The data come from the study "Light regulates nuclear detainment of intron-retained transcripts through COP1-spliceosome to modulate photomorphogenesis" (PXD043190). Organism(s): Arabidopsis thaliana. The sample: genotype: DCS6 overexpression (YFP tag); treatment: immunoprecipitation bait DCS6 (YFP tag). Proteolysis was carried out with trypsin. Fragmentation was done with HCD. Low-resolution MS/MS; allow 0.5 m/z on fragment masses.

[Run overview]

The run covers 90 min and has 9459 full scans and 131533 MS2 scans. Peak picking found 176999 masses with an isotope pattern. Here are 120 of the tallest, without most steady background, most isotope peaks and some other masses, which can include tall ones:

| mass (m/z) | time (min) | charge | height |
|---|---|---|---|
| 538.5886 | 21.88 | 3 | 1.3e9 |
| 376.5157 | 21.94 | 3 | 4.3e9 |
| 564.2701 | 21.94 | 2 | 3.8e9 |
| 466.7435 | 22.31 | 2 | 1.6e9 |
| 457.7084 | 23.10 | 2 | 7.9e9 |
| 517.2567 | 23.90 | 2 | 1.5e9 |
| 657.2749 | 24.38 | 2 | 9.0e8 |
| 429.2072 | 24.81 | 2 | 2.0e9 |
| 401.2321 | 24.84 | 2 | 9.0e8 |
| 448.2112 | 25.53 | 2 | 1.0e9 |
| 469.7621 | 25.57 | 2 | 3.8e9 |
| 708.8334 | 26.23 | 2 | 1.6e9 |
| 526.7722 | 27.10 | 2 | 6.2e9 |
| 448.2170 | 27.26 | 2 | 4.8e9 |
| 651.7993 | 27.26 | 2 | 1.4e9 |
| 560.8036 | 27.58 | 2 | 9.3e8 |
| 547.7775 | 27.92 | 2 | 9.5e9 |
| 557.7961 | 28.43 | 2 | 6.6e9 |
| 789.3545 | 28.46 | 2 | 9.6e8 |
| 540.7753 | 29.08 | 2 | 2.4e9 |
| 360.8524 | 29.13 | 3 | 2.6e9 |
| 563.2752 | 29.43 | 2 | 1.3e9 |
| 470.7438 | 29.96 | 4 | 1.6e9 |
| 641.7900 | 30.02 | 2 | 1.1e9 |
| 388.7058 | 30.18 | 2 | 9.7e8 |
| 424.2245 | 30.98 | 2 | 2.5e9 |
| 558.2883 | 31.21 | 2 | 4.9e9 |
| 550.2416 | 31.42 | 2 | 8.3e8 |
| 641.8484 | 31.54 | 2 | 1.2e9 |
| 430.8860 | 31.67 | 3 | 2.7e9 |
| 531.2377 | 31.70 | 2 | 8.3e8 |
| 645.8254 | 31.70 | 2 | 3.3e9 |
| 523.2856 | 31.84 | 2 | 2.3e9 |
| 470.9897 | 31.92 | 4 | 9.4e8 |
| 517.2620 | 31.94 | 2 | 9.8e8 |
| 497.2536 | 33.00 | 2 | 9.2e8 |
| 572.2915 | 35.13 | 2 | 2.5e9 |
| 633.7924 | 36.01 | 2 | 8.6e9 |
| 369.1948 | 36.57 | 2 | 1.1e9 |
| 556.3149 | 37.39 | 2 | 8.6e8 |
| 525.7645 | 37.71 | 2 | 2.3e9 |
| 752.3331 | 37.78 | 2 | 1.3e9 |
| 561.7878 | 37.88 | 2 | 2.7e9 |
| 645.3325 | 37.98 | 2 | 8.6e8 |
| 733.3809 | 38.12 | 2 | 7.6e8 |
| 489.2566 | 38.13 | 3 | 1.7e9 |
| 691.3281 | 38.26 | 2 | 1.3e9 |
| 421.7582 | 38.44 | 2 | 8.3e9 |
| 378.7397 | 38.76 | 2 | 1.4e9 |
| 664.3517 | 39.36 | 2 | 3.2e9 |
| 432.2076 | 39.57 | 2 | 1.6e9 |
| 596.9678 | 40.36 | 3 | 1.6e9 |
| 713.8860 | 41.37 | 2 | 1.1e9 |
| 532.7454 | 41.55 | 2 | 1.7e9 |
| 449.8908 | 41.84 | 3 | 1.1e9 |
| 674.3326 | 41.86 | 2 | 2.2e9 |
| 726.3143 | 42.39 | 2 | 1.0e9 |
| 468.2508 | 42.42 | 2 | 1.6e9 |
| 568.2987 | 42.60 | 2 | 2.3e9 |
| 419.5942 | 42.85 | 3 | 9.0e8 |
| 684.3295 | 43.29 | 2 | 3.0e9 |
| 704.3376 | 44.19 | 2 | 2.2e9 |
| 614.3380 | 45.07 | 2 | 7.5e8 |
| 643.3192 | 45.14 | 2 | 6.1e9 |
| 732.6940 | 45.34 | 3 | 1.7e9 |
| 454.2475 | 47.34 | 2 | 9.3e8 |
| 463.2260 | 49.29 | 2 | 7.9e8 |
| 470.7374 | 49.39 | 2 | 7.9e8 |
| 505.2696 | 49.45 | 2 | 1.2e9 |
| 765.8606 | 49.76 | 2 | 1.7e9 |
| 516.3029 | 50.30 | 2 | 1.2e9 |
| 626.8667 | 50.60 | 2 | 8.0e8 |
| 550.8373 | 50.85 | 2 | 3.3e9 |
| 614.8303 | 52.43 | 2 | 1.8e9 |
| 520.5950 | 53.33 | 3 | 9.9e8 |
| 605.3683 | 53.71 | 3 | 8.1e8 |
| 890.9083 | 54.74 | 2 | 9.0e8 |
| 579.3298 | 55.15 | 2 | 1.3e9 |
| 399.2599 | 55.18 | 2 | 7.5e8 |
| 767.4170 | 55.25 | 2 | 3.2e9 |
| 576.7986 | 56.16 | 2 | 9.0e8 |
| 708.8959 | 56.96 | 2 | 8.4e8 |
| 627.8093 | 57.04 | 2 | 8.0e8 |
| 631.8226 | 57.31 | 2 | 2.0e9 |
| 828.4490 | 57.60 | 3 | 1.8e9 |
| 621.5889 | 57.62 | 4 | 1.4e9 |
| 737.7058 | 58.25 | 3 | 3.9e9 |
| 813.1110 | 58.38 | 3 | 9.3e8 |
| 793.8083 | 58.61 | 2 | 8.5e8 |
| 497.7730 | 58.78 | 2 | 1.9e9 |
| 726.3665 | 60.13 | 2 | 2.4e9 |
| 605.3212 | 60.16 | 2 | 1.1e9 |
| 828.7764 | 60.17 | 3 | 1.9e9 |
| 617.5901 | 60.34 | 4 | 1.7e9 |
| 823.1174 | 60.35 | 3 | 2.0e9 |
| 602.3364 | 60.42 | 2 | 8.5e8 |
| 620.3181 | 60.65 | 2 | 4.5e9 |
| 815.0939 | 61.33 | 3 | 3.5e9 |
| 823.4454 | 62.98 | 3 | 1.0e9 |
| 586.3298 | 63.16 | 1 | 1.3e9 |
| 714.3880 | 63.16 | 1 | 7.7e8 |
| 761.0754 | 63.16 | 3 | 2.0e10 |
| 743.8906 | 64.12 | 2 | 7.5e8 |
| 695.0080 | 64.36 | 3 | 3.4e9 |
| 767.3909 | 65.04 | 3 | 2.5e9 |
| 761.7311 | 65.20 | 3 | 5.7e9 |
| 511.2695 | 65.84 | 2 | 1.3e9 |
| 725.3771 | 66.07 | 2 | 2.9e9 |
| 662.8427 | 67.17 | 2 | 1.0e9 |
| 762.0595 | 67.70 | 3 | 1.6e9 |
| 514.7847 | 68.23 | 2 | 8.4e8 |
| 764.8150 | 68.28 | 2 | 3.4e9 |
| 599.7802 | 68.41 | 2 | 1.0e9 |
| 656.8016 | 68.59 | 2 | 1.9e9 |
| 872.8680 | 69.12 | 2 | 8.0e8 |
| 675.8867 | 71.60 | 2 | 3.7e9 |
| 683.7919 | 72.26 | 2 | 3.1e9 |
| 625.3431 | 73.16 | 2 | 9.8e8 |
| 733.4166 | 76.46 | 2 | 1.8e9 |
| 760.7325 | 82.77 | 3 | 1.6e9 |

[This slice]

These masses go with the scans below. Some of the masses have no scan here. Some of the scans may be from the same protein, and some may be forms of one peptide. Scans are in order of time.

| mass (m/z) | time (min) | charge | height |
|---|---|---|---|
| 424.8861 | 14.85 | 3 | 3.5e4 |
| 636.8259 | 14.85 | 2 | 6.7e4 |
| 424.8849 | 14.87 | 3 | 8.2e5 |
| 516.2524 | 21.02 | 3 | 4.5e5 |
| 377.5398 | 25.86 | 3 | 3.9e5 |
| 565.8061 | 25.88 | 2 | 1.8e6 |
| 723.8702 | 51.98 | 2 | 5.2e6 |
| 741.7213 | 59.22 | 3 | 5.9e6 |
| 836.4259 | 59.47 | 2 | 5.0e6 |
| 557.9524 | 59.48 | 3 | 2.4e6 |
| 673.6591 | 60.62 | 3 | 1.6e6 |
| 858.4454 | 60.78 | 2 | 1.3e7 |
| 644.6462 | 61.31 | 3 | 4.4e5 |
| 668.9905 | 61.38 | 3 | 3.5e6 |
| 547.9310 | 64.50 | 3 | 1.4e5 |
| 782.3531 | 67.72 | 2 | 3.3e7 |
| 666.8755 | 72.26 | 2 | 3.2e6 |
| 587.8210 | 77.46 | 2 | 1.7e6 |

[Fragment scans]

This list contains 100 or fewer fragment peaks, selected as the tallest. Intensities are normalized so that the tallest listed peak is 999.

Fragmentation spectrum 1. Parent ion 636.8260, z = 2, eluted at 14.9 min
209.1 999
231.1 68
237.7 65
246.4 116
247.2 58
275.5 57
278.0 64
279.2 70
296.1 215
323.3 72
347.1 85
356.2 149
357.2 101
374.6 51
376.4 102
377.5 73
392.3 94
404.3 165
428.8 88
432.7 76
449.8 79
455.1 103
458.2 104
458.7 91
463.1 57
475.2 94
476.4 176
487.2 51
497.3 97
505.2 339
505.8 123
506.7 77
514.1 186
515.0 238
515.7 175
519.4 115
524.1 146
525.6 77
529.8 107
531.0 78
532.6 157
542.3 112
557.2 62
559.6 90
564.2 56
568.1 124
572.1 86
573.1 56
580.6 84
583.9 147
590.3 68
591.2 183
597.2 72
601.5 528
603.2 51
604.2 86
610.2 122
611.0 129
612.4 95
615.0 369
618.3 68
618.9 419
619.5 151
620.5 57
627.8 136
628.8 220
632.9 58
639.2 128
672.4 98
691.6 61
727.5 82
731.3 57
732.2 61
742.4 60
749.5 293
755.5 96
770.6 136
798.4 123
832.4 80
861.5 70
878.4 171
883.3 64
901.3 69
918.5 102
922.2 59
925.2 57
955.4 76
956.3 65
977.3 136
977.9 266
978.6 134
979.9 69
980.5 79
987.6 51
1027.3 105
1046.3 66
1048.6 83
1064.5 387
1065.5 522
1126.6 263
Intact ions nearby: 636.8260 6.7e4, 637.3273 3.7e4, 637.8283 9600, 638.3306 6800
Labelled peaks: y4 475.2, y5 612.4, y6 749.5, y7 878.4, y9 1064.5, y10(2+) 601.5, b2 209.1, b3 296.1, b7 798.4, b10 1126.6, y3-18 356.2, y6-18 731.3, parent-18(2+) 627.8
Proposed sequence: AHSVEHHTQVK
Confidence: 0.99
Protein: Protease Do-like 9 (DEGP9, Q9FL12)

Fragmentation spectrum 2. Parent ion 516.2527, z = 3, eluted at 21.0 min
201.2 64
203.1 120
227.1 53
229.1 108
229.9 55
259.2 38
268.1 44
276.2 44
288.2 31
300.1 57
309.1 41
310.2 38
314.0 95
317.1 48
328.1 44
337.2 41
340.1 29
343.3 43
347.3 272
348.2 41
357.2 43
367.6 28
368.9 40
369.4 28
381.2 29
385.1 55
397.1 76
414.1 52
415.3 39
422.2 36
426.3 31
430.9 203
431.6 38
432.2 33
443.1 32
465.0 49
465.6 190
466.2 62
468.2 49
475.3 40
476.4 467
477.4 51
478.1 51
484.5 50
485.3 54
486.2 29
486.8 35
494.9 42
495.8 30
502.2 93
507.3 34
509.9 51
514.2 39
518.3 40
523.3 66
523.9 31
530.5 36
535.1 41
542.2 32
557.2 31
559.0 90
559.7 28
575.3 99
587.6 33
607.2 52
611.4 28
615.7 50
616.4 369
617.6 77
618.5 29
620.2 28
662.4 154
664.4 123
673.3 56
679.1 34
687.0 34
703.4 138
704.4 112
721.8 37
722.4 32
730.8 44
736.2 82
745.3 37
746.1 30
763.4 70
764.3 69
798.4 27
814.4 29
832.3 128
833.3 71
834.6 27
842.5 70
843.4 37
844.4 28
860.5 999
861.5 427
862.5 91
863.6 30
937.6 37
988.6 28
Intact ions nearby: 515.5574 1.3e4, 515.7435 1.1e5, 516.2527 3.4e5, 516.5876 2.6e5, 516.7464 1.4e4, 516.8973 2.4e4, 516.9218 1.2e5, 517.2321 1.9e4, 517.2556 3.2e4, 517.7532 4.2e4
Labelled peaks: y2 276.2, y3 347.3, y4 476.4, y5 575.3, y6 662.4, y7 763.4, y8 860.5, y8(2+) 430.9, y9 988.6, y11(2+) 559.0, b2 203.1, b3 317.1, b5 502.2, y4 iso1 477.4, y8 iso1 861.5
Proposed sequence: SDNNAGKPTSVEATR
Confidence: 0.99
Protein: hypothetical protein (AT9943_LOCUS8134, A0A7G2EED8)

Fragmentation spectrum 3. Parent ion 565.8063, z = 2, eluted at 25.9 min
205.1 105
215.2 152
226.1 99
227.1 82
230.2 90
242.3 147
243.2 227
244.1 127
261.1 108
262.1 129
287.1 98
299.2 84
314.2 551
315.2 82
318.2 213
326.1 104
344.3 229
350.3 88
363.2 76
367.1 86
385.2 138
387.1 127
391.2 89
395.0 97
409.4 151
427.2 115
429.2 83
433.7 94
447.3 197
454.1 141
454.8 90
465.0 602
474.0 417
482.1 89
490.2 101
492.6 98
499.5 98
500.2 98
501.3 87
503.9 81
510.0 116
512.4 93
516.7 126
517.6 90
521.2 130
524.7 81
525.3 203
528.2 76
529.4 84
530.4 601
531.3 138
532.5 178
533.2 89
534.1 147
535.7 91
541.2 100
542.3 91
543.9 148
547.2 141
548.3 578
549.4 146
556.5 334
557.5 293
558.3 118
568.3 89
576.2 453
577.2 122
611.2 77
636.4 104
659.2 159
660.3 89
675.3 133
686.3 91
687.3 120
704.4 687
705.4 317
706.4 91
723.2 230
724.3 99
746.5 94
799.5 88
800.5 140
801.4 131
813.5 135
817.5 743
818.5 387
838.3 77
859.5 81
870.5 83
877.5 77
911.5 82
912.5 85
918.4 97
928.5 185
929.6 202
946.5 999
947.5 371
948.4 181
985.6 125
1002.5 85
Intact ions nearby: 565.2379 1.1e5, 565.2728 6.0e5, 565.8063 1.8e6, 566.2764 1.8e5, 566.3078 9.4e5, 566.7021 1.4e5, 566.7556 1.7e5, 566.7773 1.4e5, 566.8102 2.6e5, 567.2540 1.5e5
Labelled peaks: y2 261.1, y3 318.2, y4 447.3, y5 576.2, y6 704.4, y7 817.5, y8 946.5, y8(2+) 474.0, y9(2+) 530.4, b3 314.2, b4 427.2, b7 813.5, b8 870.5, y2-18 243.2, y7-17 800.5, y8-18 928.5, b4-18 or y7(2+) 409.4, parent-18(2+) 556.5, y5 iso1 577.2, y6 iso1 705.4, y7 iso1 818.5, y8 iso1 947.5
Proposed sequence: ALELKEEGNK
Confidence: 0.99
Protein: Protein PHOX4 (PHOX4, F4JTI1) (or a close relative)

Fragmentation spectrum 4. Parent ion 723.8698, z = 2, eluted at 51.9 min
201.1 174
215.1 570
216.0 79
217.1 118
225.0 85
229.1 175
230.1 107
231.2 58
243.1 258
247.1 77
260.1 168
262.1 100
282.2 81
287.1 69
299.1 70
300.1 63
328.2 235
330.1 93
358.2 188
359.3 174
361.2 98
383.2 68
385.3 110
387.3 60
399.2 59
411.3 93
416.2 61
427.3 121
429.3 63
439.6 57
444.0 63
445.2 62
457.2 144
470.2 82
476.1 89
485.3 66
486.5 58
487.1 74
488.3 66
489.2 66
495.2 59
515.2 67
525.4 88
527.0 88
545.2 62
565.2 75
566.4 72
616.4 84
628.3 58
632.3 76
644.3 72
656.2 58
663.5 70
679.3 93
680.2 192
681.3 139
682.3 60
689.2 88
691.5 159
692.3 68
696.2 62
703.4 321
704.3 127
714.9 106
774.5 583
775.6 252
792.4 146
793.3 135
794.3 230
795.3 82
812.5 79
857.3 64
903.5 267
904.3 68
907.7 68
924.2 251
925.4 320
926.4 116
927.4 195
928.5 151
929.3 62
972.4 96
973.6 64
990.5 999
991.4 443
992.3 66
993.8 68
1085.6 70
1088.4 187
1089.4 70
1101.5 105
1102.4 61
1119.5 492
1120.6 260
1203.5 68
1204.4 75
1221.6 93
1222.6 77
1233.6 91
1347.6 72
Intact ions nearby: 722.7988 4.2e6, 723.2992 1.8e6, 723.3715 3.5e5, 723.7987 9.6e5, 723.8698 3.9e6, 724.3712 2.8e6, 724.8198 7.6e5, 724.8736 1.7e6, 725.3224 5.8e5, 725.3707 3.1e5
Labelled peaks: y2 260.1, y3 359.3, y4 488.3, y5 616.4, y6 703.4, y7 774.5, y8 903.5, y9 990.5, y10 1119.5, y12 1347.6, b2 215.1, b3 328.2, b4 457.2, b10 1088.4, y2-17 243.1, a4 429.3, parent-18(2+) 714.9, y6 iso1 704.3, y7 iso1 775.6, y9 iso1 991.4, b10 iso1 1089.4, y10 iso1 1120.6
Proposed sequence: VDLESEASQEVLK
Confidence: 0.99
Protein: Protein PHOX4 (PHOX4, F4JTI1)

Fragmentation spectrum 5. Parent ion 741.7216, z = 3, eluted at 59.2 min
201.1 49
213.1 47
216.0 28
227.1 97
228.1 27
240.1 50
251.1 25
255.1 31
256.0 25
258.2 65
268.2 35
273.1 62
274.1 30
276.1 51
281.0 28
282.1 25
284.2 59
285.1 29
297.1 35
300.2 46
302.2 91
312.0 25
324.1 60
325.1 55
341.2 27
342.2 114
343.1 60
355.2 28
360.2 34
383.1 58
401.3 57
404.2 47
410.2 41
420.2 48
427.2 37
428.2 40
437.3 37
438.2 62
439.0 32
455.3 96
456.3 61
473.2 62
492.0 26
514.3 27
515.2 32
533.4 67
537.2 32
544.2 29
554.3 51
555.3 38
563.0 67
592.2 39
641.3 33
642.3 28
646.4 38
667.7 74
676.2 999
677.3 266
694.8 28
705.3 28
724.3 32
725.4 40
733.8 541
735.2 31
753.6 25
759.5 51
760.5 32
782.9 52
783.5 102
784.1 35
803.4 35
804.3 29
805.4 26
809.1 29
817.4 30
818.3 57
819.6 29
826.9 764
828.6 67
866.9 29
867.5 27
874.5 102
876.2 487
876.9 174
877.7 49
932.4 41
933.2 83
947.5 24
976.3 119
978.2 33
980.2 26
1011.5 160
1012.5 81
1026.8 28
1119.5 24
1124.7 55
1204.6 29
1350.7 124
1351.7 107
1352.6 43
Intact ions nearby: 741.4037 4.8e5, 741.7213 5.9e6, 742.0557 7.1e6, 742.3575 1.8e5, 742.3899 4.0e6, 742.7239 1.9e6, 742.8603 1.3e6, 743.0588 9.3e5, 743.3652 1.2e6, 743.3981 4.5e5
Labelled peaks: y2 276.1, y3 404.2, y5 646.4, y6 759.5, y7 874.5, y8 1011.5, y9 1124.7, y11 1350.7, y11(2+) 676.2, y12(2+) 733.8, y13(2+) 782.9, y14(2+) 826.9, y15(2+) 876.2, y17(2+) 976.3, b3 273.1, b4 360.2, b5 473.2, b3-18 255.1, b4-18 342.2, b5-18 455.3, b6-18 554.3, y6 iso1 760.5, y8 iso1 1012.5, y11 iso1 1351.7
Proposed sequence: GNTSLVSVDPEIHDLIEKEK
Confidence: 0.99
Protein: Serine hydroxymethyltransferase 4 (SHM4, O23254)

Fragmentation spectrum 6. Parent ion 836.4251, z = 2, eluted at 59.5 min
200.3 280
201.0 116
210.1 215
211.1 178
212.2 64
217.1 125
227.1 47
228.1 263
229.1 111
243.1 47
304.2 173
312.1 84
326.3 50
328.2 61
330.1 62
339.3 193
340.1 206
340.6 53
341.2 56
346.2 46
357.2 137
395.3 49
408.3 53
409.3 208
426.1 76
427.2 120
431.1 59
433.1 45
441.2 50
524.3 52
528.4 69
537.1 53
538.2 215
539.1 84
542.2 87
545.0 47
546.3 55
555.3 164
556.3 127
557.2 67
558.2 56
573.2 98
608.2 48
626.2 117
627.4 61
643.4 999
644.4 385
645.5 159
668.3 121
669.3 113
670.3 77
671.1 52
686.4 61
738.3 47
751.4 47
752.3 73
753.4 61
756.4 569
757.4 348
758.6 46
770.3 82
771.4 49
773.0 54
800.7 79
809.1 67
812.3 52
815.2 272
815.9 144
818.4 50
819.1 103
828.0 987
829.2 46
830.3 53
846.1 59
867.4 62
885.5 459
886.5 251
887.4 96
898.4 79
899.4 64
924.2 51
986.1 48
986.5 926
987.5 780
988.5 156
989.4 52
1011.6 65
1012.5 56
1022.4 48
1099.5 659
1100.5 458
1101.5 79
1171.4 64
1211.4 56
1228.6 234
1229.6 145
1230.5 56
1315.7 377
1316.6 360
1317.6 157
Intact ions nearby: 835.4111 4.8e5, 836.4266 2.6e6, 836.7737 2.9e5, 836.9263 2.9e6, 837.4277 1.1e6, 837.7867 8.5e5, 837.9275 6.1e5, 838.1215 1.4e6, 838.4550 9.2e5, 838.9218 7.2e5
Labelled peaks: y2 304.2, y3 433.1, y4 546.3, y5 643.4, y6 756.4, y7 885.5, y8 986.5, y9 1099.5, y10 1228.6, y11 1315.7, b2 228.1, b3 357.2, b5 573.2, b6 686.4, y4-18 528.4, y5-17 626.2, y6-18 738.3, y7-18 867.4, b2-18 210.1, b3-18 339.3, b3-17 340.1, b4-18 426.1, b4-17 427.2, b5-18 555.3, b6-18 668.3, b7-17 770.3, b8-18 898.4, b9-18 1011.6, y5 iso1 644.4, y6 iso1 757.4, b7-17 iso1 771.4, y7 iso1 886.5, y9 iso1 1100.5, y10 iso1 1229.6, y11 iso1 1316.6
Proposed sequence: QVESELTELPLEER
Confidence: 0.99
Protein: Obg-like ATPase 1 (ENGD-2, F4I3J0)

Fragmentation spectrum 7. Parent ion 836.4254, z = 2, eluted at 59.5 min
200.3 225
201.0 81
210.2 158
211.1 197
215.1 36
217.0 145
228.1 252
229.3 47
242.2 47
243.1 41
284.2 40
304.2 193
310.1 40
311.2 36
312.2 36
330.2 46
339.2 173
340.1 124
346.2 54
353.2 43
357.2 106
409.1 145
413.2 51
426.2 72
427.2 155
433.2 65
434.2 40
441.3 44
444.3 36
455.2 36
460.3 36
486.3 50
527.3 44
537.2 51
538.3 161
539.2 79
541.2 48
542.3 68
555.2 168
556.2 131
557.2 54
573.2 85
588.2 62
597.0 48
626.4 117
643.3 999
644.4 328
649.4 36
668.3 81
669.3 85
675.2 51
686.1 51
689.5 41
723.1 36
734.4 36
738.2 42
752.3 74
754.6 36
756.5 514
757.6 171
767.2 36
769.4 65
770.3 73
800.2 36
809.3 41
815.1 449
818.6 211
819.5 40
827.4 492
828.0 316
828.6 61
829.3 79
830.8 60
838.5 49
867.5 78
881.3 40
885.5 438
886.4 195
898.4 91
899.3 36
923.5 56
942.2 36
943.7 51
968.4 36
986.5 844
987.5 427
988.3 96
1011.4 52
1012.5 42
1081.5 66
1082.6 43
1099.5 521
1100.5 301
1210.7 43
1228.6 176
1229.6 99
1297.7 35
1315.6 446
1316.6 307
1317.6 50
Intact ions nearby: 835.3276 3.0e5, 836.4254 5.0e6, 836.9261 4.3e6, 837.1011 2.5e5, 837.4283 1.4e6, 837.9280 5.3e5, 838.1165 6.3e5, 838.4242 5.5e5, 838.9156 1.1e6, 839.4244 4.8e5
Same precursor as scan 6 and at about the same time. Shared peaks include scan 6's y3, y5, y6, y7, y8, y9, y10 and y11.
Labelled peaks: y2 304.2, y3 433.2, y5 643.3, y6 756.5, y7 885.5, y8 986.5, y9 1099.5, y10 1228.6, y11 1315.6, b2 228.1, b3 357.2, b4 444.3, b5 573.2, y7-18 867.5, y9-18 1081.5, y10-18 1210.7, y11-18 1297.7, b2-18 210.2, b2-17 211.1, b3-18 339.2, b4-18 426.2, b4-17 427.2, b5-18 555.2, b6-18 668.3, b6-17 669.3, b7-18 769.4, b7-17 770.3, b8-18 898.4, parent-18(2+) 827.4, y5 iso1 644.4, y6 iso1 757.6, y7 iso1 886.4, y8 iso1 987.5, y9 iso1 1100.5, y10 iso1 1229.6, y11 iso1 1316.6
Proposed sequence: QVESELTELPLEER
Confidence: 0.99
Protein: Obg-like ATPase 1 (ENGD-2, F4I3J0)

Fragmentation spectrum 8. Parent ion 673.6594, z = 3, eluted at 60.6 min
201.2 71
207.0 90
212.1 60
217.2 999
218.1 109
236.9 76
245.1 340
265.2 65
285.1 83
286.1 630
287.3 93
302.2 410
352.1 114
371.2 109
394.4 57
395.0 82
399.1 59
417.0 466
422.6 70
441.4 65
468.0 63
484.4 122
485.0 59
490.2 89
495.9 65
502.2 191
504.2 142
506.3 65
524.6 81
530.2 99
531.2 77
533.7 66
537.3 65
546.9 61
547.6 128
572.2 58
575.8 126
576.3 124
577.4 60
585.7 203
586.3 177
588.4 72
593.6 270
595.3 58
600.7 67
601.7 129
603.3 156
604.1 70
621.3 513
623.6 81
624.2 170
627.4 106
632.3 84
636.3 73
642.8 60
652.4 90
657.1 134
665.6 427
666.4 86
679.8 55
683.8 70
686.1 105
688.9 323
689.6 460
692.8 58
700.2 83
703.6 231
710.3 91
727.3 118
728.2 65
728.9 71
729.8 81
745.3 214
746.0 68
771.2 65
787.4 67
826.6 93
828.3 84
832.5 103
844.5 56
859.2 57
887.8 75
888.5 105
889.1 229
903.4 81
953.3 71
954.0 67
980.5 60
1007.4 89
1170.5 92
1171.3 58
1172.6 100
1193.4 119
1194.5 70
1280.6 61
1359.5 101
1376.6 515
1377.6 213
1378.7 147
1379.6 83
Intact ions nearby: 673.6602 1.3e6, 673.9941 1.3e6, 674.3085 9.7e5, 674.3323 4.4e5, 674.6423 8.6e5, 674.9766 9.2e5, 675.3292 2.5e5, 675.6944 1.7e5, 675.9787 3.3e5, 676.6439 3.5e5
Labelled peaks: y2 207.0, y6 727.3, y7 828.3, y13 1376.6, y13(2+) 688.9, y14(2+) 745.3, y17(2+) 887.8, b2 245.1, b3 302.2, b5 530.2, y3-18 352.1, y5-18 572.2, a2 217.2, y6 iso1 728.2, y13 iso1 1377.6
Proposed sequence: IMGLDLPSGGHLTHGYYTS
Confidence: 0.85
Lower-ranked matches: IMGLDLPSGGHITHGYYTS - 0.15
Leucine and isoleucine cannot be told apart here.
Protein: Serine hydroxymethyltransferase 4 (SHM4, O23254)

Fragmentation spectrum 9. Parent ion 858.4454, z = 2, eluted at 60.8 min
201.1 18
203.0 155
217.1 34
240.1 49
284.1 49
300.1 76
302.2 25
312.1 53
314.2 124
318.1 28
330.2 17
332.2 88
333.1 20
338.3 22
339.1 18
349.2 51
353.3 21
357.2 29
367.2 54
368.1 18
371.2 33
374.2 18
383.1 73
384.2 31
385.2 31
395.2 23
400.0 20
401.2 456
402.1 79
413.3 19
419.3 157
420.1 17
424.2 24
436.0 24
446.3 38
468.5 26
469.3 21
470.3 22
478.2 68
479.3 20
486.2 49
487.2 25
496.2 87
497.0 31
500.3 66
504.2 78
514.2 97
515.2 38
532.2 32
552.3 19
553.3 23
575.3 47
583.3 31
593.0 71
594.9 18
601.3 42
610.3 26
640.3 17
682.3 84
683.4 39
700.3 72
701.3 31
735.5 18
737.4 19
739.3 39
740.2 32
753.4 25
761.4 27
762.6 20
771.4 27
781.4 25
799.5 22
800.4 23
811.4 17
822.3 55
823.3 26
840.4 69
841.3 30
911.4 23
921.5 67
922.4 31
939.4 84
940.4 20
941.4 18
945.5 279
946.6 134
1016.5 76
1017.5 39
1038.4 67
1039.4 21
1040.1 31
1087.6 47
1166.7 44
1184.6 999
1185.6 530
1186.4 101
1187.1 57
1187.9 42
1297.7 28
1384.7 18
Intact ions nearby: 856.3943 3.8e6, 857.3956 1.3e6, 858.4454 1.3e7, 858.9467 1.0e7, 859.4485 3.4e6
Labelled peaks: y4 446.3, y5 575.3, y6 761.4, y8 945.5, y9 1016.5, y10 1087.6, y11 1184.6, y12 1297.7, b2 203.0, b3 332.2, b4 419.3, b7 700.3, b8 771.4, y11-18 1166.7, b3-18 314.2, b4-18 401.2, b5-18 514.2, b7-18 682.3, b8-18 753.4, a5 504.2, a6 601.3, b4-18 iso1 402.1, b4 iso1 420.1, b5-18 iso1 515.2, b7-18 iso1 683.4, b7 iso1 701.3, y8 iso1 946.6, y9 iso1 1017.5, y11 iso1 1185.6
Proposed sequence: TTESIPAAPSWETVVK
Confidence: 0.99
Protein: Protease Do-like 9 (DEGP9, Q9FL12)

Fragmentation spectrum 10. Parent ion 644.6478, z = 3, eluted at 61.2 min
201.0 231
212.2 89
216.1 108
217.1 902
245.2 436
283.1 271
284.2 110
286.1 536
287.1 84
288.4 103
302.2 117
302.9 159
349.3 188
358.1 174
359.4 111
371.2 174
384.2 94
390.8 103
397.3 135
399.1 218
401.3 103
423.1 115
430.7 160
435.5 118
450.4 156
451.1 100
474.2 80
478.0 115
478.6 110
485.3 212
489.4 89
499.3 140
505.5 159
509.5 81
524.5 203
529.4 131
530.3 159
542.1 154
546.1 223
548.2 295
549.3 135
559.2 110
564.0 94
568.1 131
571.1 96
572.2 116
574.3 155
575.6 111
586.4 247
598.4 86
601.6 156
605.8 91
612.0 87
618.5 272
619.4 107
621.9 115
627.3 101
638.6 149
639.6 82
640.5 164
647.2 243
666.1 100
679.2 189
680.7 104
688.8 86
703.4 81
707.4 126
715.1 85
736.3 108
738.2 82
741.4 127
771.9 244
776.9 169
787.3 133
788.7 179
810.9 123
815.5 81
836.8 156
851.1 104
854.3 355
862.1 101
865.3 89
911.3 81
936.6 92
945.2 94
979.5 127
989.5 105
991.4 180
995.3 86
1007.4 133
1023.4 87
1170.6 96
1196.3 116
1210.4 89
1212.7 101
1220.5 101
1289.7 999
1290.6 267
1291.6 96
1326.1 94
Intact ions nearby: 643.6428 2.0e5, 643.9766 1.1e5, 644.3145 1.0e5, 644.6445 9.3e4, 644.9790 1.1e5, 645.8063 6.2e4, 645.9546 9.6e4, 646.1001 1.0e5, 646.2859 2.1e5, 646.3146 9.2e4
Compared with scan 8, the neutral mass is about 87.03 Da lighter. Shared peaks include scan 8's b2, b3 and b5. Moved by the same mass: scan 8's y6 to 640.5 (y5 here), y7 to 741.4 (y6 here), y13 to 1289.7 (y12 here).
Labelled peaks: y2 283.1, y5 640.5, y6 741.4, y7 854.3, y8 991.4, y12 1289.7, b2 245.2, b3 302.2, b5 530.3, b4-18 397.3, a2 217.1, y12 iso1 1290.6
Proposed sequence: IMGLDLPSGGHLTHGYYT
Confidence: 0.85
Lower-ranked matches: IMGLDLPSGGHITHGYYT - 0.15
Leucine and isoleucine cannot be told apart here.
Protein: Serine hydroxymethyltransferase 4 (SHM4, O23254)

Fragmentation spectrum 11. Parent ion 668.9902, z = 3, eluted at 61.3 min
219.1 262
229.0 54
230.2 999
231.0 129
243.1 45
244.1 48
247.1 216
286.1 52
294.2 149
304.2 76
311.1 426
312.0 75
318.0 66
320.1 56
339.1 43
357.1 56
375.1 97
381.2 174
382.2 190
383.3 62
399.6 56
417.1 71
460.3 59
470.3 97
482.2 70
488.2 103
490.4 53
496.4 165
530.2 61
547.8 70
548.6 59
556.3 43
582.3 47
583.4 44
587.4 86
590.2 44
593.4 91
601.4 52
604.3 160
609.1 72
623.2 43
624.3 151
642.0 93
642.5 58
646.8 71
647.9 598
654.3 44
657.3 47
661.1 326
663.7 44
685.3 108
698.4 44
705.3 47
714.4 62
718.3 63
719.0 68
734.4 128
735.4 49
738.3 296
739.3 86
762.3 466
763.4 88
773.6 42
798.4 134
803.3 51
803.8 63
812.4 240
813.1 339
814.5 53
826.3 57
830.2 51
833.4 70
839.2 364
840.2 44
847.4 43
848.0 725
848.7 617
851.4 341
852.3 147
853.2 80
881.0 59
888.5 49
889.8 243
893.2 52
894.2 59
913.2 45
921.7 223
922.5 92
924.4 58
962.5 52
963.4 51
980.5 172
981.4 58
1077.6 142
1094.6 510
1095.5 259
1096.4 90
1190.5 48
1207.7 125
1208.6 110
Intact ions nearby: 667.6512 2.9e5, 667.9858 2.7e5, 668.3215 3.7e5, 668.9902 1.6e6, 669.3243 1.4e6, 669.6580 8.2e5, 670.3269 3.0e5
Labelled peaks: y2 294.2, y3 381.2, y5 624.3, y6 738.3, y7 851.4, y8 980.5, y9 1094.6, y9(2+) 547.8, y10 1207.7, y10(2+) 604.3, y11(2+) 661.1, y13(2+) 762.3, y14(2+) 812.4, y15(2+) 848.0, y16(2+) 921.7, b2 311.1, b3 382.2, b6 685.3, b7 798.4, b14(2+) 813.1, y8-18 962.5, y9-17 1077.6, b3 iso1 383.3, y6 iso1 739.3, y7 iso1 852.3, y8 iso1 981.4, y9 iso1 1095.5, y10 iso1 1208.6
Proposed sequence: YM[Oxidation]ATSDLLNELNKDSFK
Confidence: 0.99
Protein: Cullin-associated NEDD8-dissociated protein 1 (CAND1, Q8L5Y6)

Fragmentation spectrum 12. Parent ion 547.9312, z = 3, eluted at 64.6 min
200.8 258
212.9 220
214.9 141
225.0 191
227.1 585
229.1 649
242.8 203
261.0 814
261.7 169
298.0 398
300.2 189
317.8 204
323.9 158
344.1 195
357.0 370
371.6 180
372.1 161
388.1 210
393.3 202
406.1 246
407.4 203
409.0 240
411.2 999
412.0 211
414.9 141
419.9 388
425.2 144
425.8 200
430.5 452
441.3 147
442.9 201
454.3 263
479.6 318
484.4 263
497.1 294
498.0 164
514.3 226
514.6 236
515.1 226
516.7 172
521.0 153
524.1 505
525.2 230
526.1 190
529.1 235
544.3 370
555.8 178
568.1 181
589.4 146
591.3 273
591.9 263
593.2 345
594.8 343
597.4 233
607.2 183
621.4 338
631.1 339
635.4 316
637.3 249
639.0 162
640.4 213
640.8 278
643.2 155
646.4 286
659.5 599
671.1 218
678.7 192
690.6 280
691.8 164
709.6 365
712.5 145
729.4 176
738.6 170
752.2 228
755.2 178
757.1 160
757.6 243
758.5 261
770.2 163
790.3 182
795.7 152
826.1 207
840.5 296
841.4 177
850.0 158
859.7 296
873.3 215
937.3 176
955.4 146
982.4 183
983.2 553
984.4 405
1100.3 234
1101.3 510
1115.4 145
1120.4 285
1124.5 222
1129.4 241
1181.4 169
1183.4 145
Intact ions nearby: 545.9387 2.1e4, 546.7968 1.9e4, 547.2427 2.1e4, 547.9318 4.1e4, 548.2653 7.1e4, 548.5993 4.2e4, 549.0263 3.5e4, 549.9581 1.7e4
Labelled peaks: none made
Proposed sequence: none found

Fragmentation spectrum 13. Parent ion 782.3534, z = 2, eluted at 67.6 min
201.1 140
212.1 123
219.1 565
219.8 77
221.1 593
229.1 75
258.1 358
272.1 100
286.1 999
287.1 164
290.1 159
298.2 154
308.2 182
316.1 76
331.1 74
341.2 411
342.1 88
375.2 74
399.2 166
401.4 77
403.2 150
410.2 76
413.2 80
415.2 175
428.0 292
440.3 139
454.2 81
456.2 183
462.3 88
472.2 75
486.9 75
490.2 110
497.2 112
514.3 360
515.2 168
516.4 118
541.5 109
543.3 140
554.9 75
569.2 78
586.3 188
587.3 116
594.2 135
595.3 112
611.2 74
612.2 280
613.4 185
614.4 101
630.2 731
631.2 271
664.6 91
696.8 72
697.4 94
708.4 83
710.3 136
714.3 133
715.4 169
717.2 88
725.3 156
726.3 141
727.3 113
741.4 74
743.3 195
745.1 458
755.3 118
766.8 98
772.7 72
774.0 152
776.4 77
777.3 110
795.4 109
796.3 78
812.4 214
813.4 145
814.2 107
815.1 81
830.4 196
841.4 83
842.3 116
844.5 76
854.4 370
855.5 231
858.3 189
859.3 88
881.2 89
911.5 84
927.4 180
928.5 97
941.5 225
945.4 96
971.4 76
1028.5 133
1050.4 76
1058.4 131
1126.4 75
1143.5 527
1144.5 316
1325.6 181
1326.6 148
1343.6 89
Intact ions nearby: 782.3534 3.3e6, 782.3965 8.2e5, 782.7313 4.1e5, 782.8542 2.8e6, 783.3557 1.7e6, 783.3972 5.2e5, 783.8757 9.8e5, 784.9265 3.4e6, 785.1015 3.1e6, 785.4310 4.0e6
Labelled peaks: y2 221.1, y3 308.2, y7 710.3, y10 1050.4, b2 286.1, b3 399.2, b4 514.3, b5 611.2, b6 725.3, b7 854.4, b8 941.5, b9 1028.5, b10 1143.5, b12 1343.6, y3-18 290.1, y4-18 403.2, b6-17 708.4, b10-17 1126.4, b12-18 1325.6, a2 258.1, a6 697.4, b4 iso1 515.2, b7 iso1 855.5, b10 iso1 1144.5
Proposed sequence: VWLDPNESSDISMA
Confidence: 0.99
Protein: Large ribosomal subunit protein eL19x (RPL19A, Q9SRX2)

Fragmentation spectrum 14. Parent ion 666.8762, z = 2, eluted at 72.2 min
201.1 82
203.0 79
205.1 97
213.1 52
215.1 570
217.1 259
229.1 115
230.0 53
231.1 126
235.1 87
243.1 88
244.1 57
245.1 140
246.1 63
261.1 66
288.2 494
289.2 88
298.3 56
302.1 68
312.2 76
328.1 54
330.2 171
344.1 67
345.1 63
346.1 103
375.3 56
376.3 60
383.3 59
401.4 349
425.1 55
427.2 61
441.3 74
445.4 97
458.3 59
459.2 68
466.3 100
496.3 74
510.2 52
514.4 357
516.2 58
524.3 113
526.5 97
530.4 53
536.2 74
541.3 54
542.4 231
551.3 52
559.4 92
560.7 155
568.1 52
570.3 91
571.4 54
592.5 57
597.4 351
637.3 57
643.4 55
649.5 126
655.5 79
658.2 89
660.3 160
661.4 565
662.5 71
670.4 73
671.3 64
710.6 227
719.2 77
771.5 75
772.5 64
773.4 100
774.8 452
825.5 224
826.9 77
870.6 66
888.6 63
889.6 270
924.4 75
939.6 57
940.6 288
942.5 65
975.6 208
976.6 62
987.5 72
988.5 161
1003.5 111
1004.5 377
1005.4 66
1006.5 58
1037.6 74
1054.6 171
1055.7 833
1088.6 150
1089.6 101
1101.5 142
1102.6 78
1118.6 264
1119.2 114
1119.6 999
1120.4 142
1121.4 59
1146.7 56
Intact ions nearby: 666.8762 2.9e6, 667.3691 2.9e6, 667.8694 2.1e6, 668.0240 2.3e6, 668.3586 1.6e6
Labelled peaks: none made
Proposed sequence: no peptide assigned

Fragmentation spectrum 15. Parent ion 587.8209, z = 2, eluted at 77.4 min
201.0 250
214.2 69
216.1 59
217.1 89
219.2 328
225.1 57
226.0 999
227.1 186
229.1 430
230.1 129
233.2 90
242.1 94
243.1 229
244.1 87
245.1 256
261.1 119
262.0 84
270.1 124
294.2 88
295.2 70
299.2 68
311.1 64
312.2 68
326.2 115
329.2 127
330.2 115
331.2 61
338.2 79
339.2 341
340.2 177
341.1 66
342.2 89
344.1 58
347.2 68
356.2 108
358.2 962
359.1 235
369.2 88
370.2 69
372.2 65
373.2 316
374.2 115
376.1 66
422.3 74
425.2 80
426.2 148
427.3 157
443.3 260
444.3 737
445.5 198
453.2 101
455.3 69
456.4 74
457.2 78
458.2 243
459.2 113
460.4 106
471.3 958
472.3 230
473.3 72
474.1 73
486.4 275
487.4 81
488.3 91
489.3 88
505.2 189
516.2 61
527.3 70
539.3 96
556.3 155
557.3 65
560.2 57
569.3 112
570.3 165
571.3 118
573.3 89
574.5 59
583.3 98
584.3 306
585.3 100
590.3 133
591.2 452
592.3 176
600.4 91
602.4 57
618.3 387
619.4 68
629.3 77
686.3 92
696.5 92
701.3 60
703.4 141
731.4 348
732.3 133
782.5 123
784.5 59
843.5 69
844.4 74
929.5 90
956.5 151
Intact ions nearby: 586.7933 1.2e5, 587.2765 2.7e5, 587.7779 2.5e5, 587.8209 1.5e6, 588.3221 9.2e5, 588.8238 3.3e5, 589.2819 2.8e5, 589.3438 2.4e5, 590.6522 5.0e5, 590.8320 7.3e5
Labelled peaks: y2 219.2, y3 347.2, y4 444.3, y5 591.2, b2 229.1, b3 358.2, b4 471.3, b5 584.3, b6 731.4, b8 956.5, y3-18 329.2, y4-18 426.2, y5-18 573.3, y8-17 929.5, b4-18 453.2, a4 443.3, a2 or y2-18 201.0, b3 iso1 359.1, y4 iso1 445.5, b4 iso1 472.3, b5 iso1 585.3, y5 iso1 592.3, b6 iso1 732.3
Proposed sequence: LDEIIFPQIS
Confidence: 0.99
Protein: Cullin-associated NEDD8-dissociated protein 1 (CAND1, Q8L5Y6)

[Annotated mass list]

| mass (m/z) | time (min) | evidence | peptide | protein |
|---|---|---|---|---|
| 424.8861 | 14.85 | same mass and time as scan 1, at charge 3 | AHSVEHHTQVK | DEGP9 |
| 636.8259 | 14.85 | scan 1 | AHSVEHHTQVK | DEGP9 |
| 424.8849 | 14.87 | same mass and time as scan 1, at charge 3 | AHSVEHHTQVK | DEGP9 |
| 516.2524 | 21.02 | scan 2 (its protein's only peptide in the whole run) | SDNNAGKPTSVEATR | hypothetical protein (A0A7G2EED8) (rests on one peptide) |
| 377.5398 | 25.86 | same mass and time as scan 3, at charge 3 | ALELKEEGNK | PHOX4 (or a close relative) |
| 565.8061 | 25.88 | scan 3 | ALELKEEGNK | PHOX4 (or a close relative) |
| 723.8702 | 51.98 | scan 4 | VDLESEASQEVLK | PHOX4 |
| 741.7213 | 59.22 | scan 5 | GNTSLVSVDPEIHDLIEKEK | SHM4 |
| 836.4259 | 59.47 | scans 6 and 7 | QVESELTELPLEER | ENGD-2 |
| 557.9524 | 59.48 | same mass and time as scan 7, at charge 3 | QVESELTELPLEER | ENGD-2 |
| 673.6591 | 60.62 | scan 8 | IMGLDLPSGGHLTHGYYTS | SHM4 |
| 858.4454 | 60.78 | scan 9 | TTESIPAAPSWETVVK | DEGP9 |
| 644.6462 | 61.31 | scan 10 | IMGLDLPSGGHLTHGYYT | SHM4 |
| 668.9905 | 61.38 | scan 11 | YM[Oxidation]ATSDLLNELNKDSFK | CAND1 |
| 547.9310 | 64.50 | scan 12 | unknown | - |
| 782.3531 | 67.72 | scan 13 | VWLDPNESSDISMA | RPL19A |
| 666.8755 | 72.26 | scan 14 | unknown | - |
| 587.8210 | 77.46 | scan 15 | LDEIIFPQIS | CAND1 |

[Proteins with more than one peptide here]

- Scans 1 and 9: 2 peptides of Protease Do-like 9 (DEGP9, Q9FL12). These scans cover residues 105-120 and 168-178 of its 592 residues.
- Scans 3 and 4: 2 peptides of Protein PHOX4 (PHOX4, F4JTI1). These scans cover residues 51-60 and 592-604 of its 782 residues. 1 of the peptides could also come from a close relative.
- Scans 5, 8 and 10: 3 peptides of Serine hydroxymethyltransferase 4 (SHM4, O23254). These scans cover residues 8-27 and 124-142 of its 471 residues.
- Scans 11 and 15: 2 peptides of Cullin-associated NEDD8-dissociated protein 1 (CAND1, Q8L5Y6). These scans cover residues 24-40 and 1000-1009 of its 1219 residues.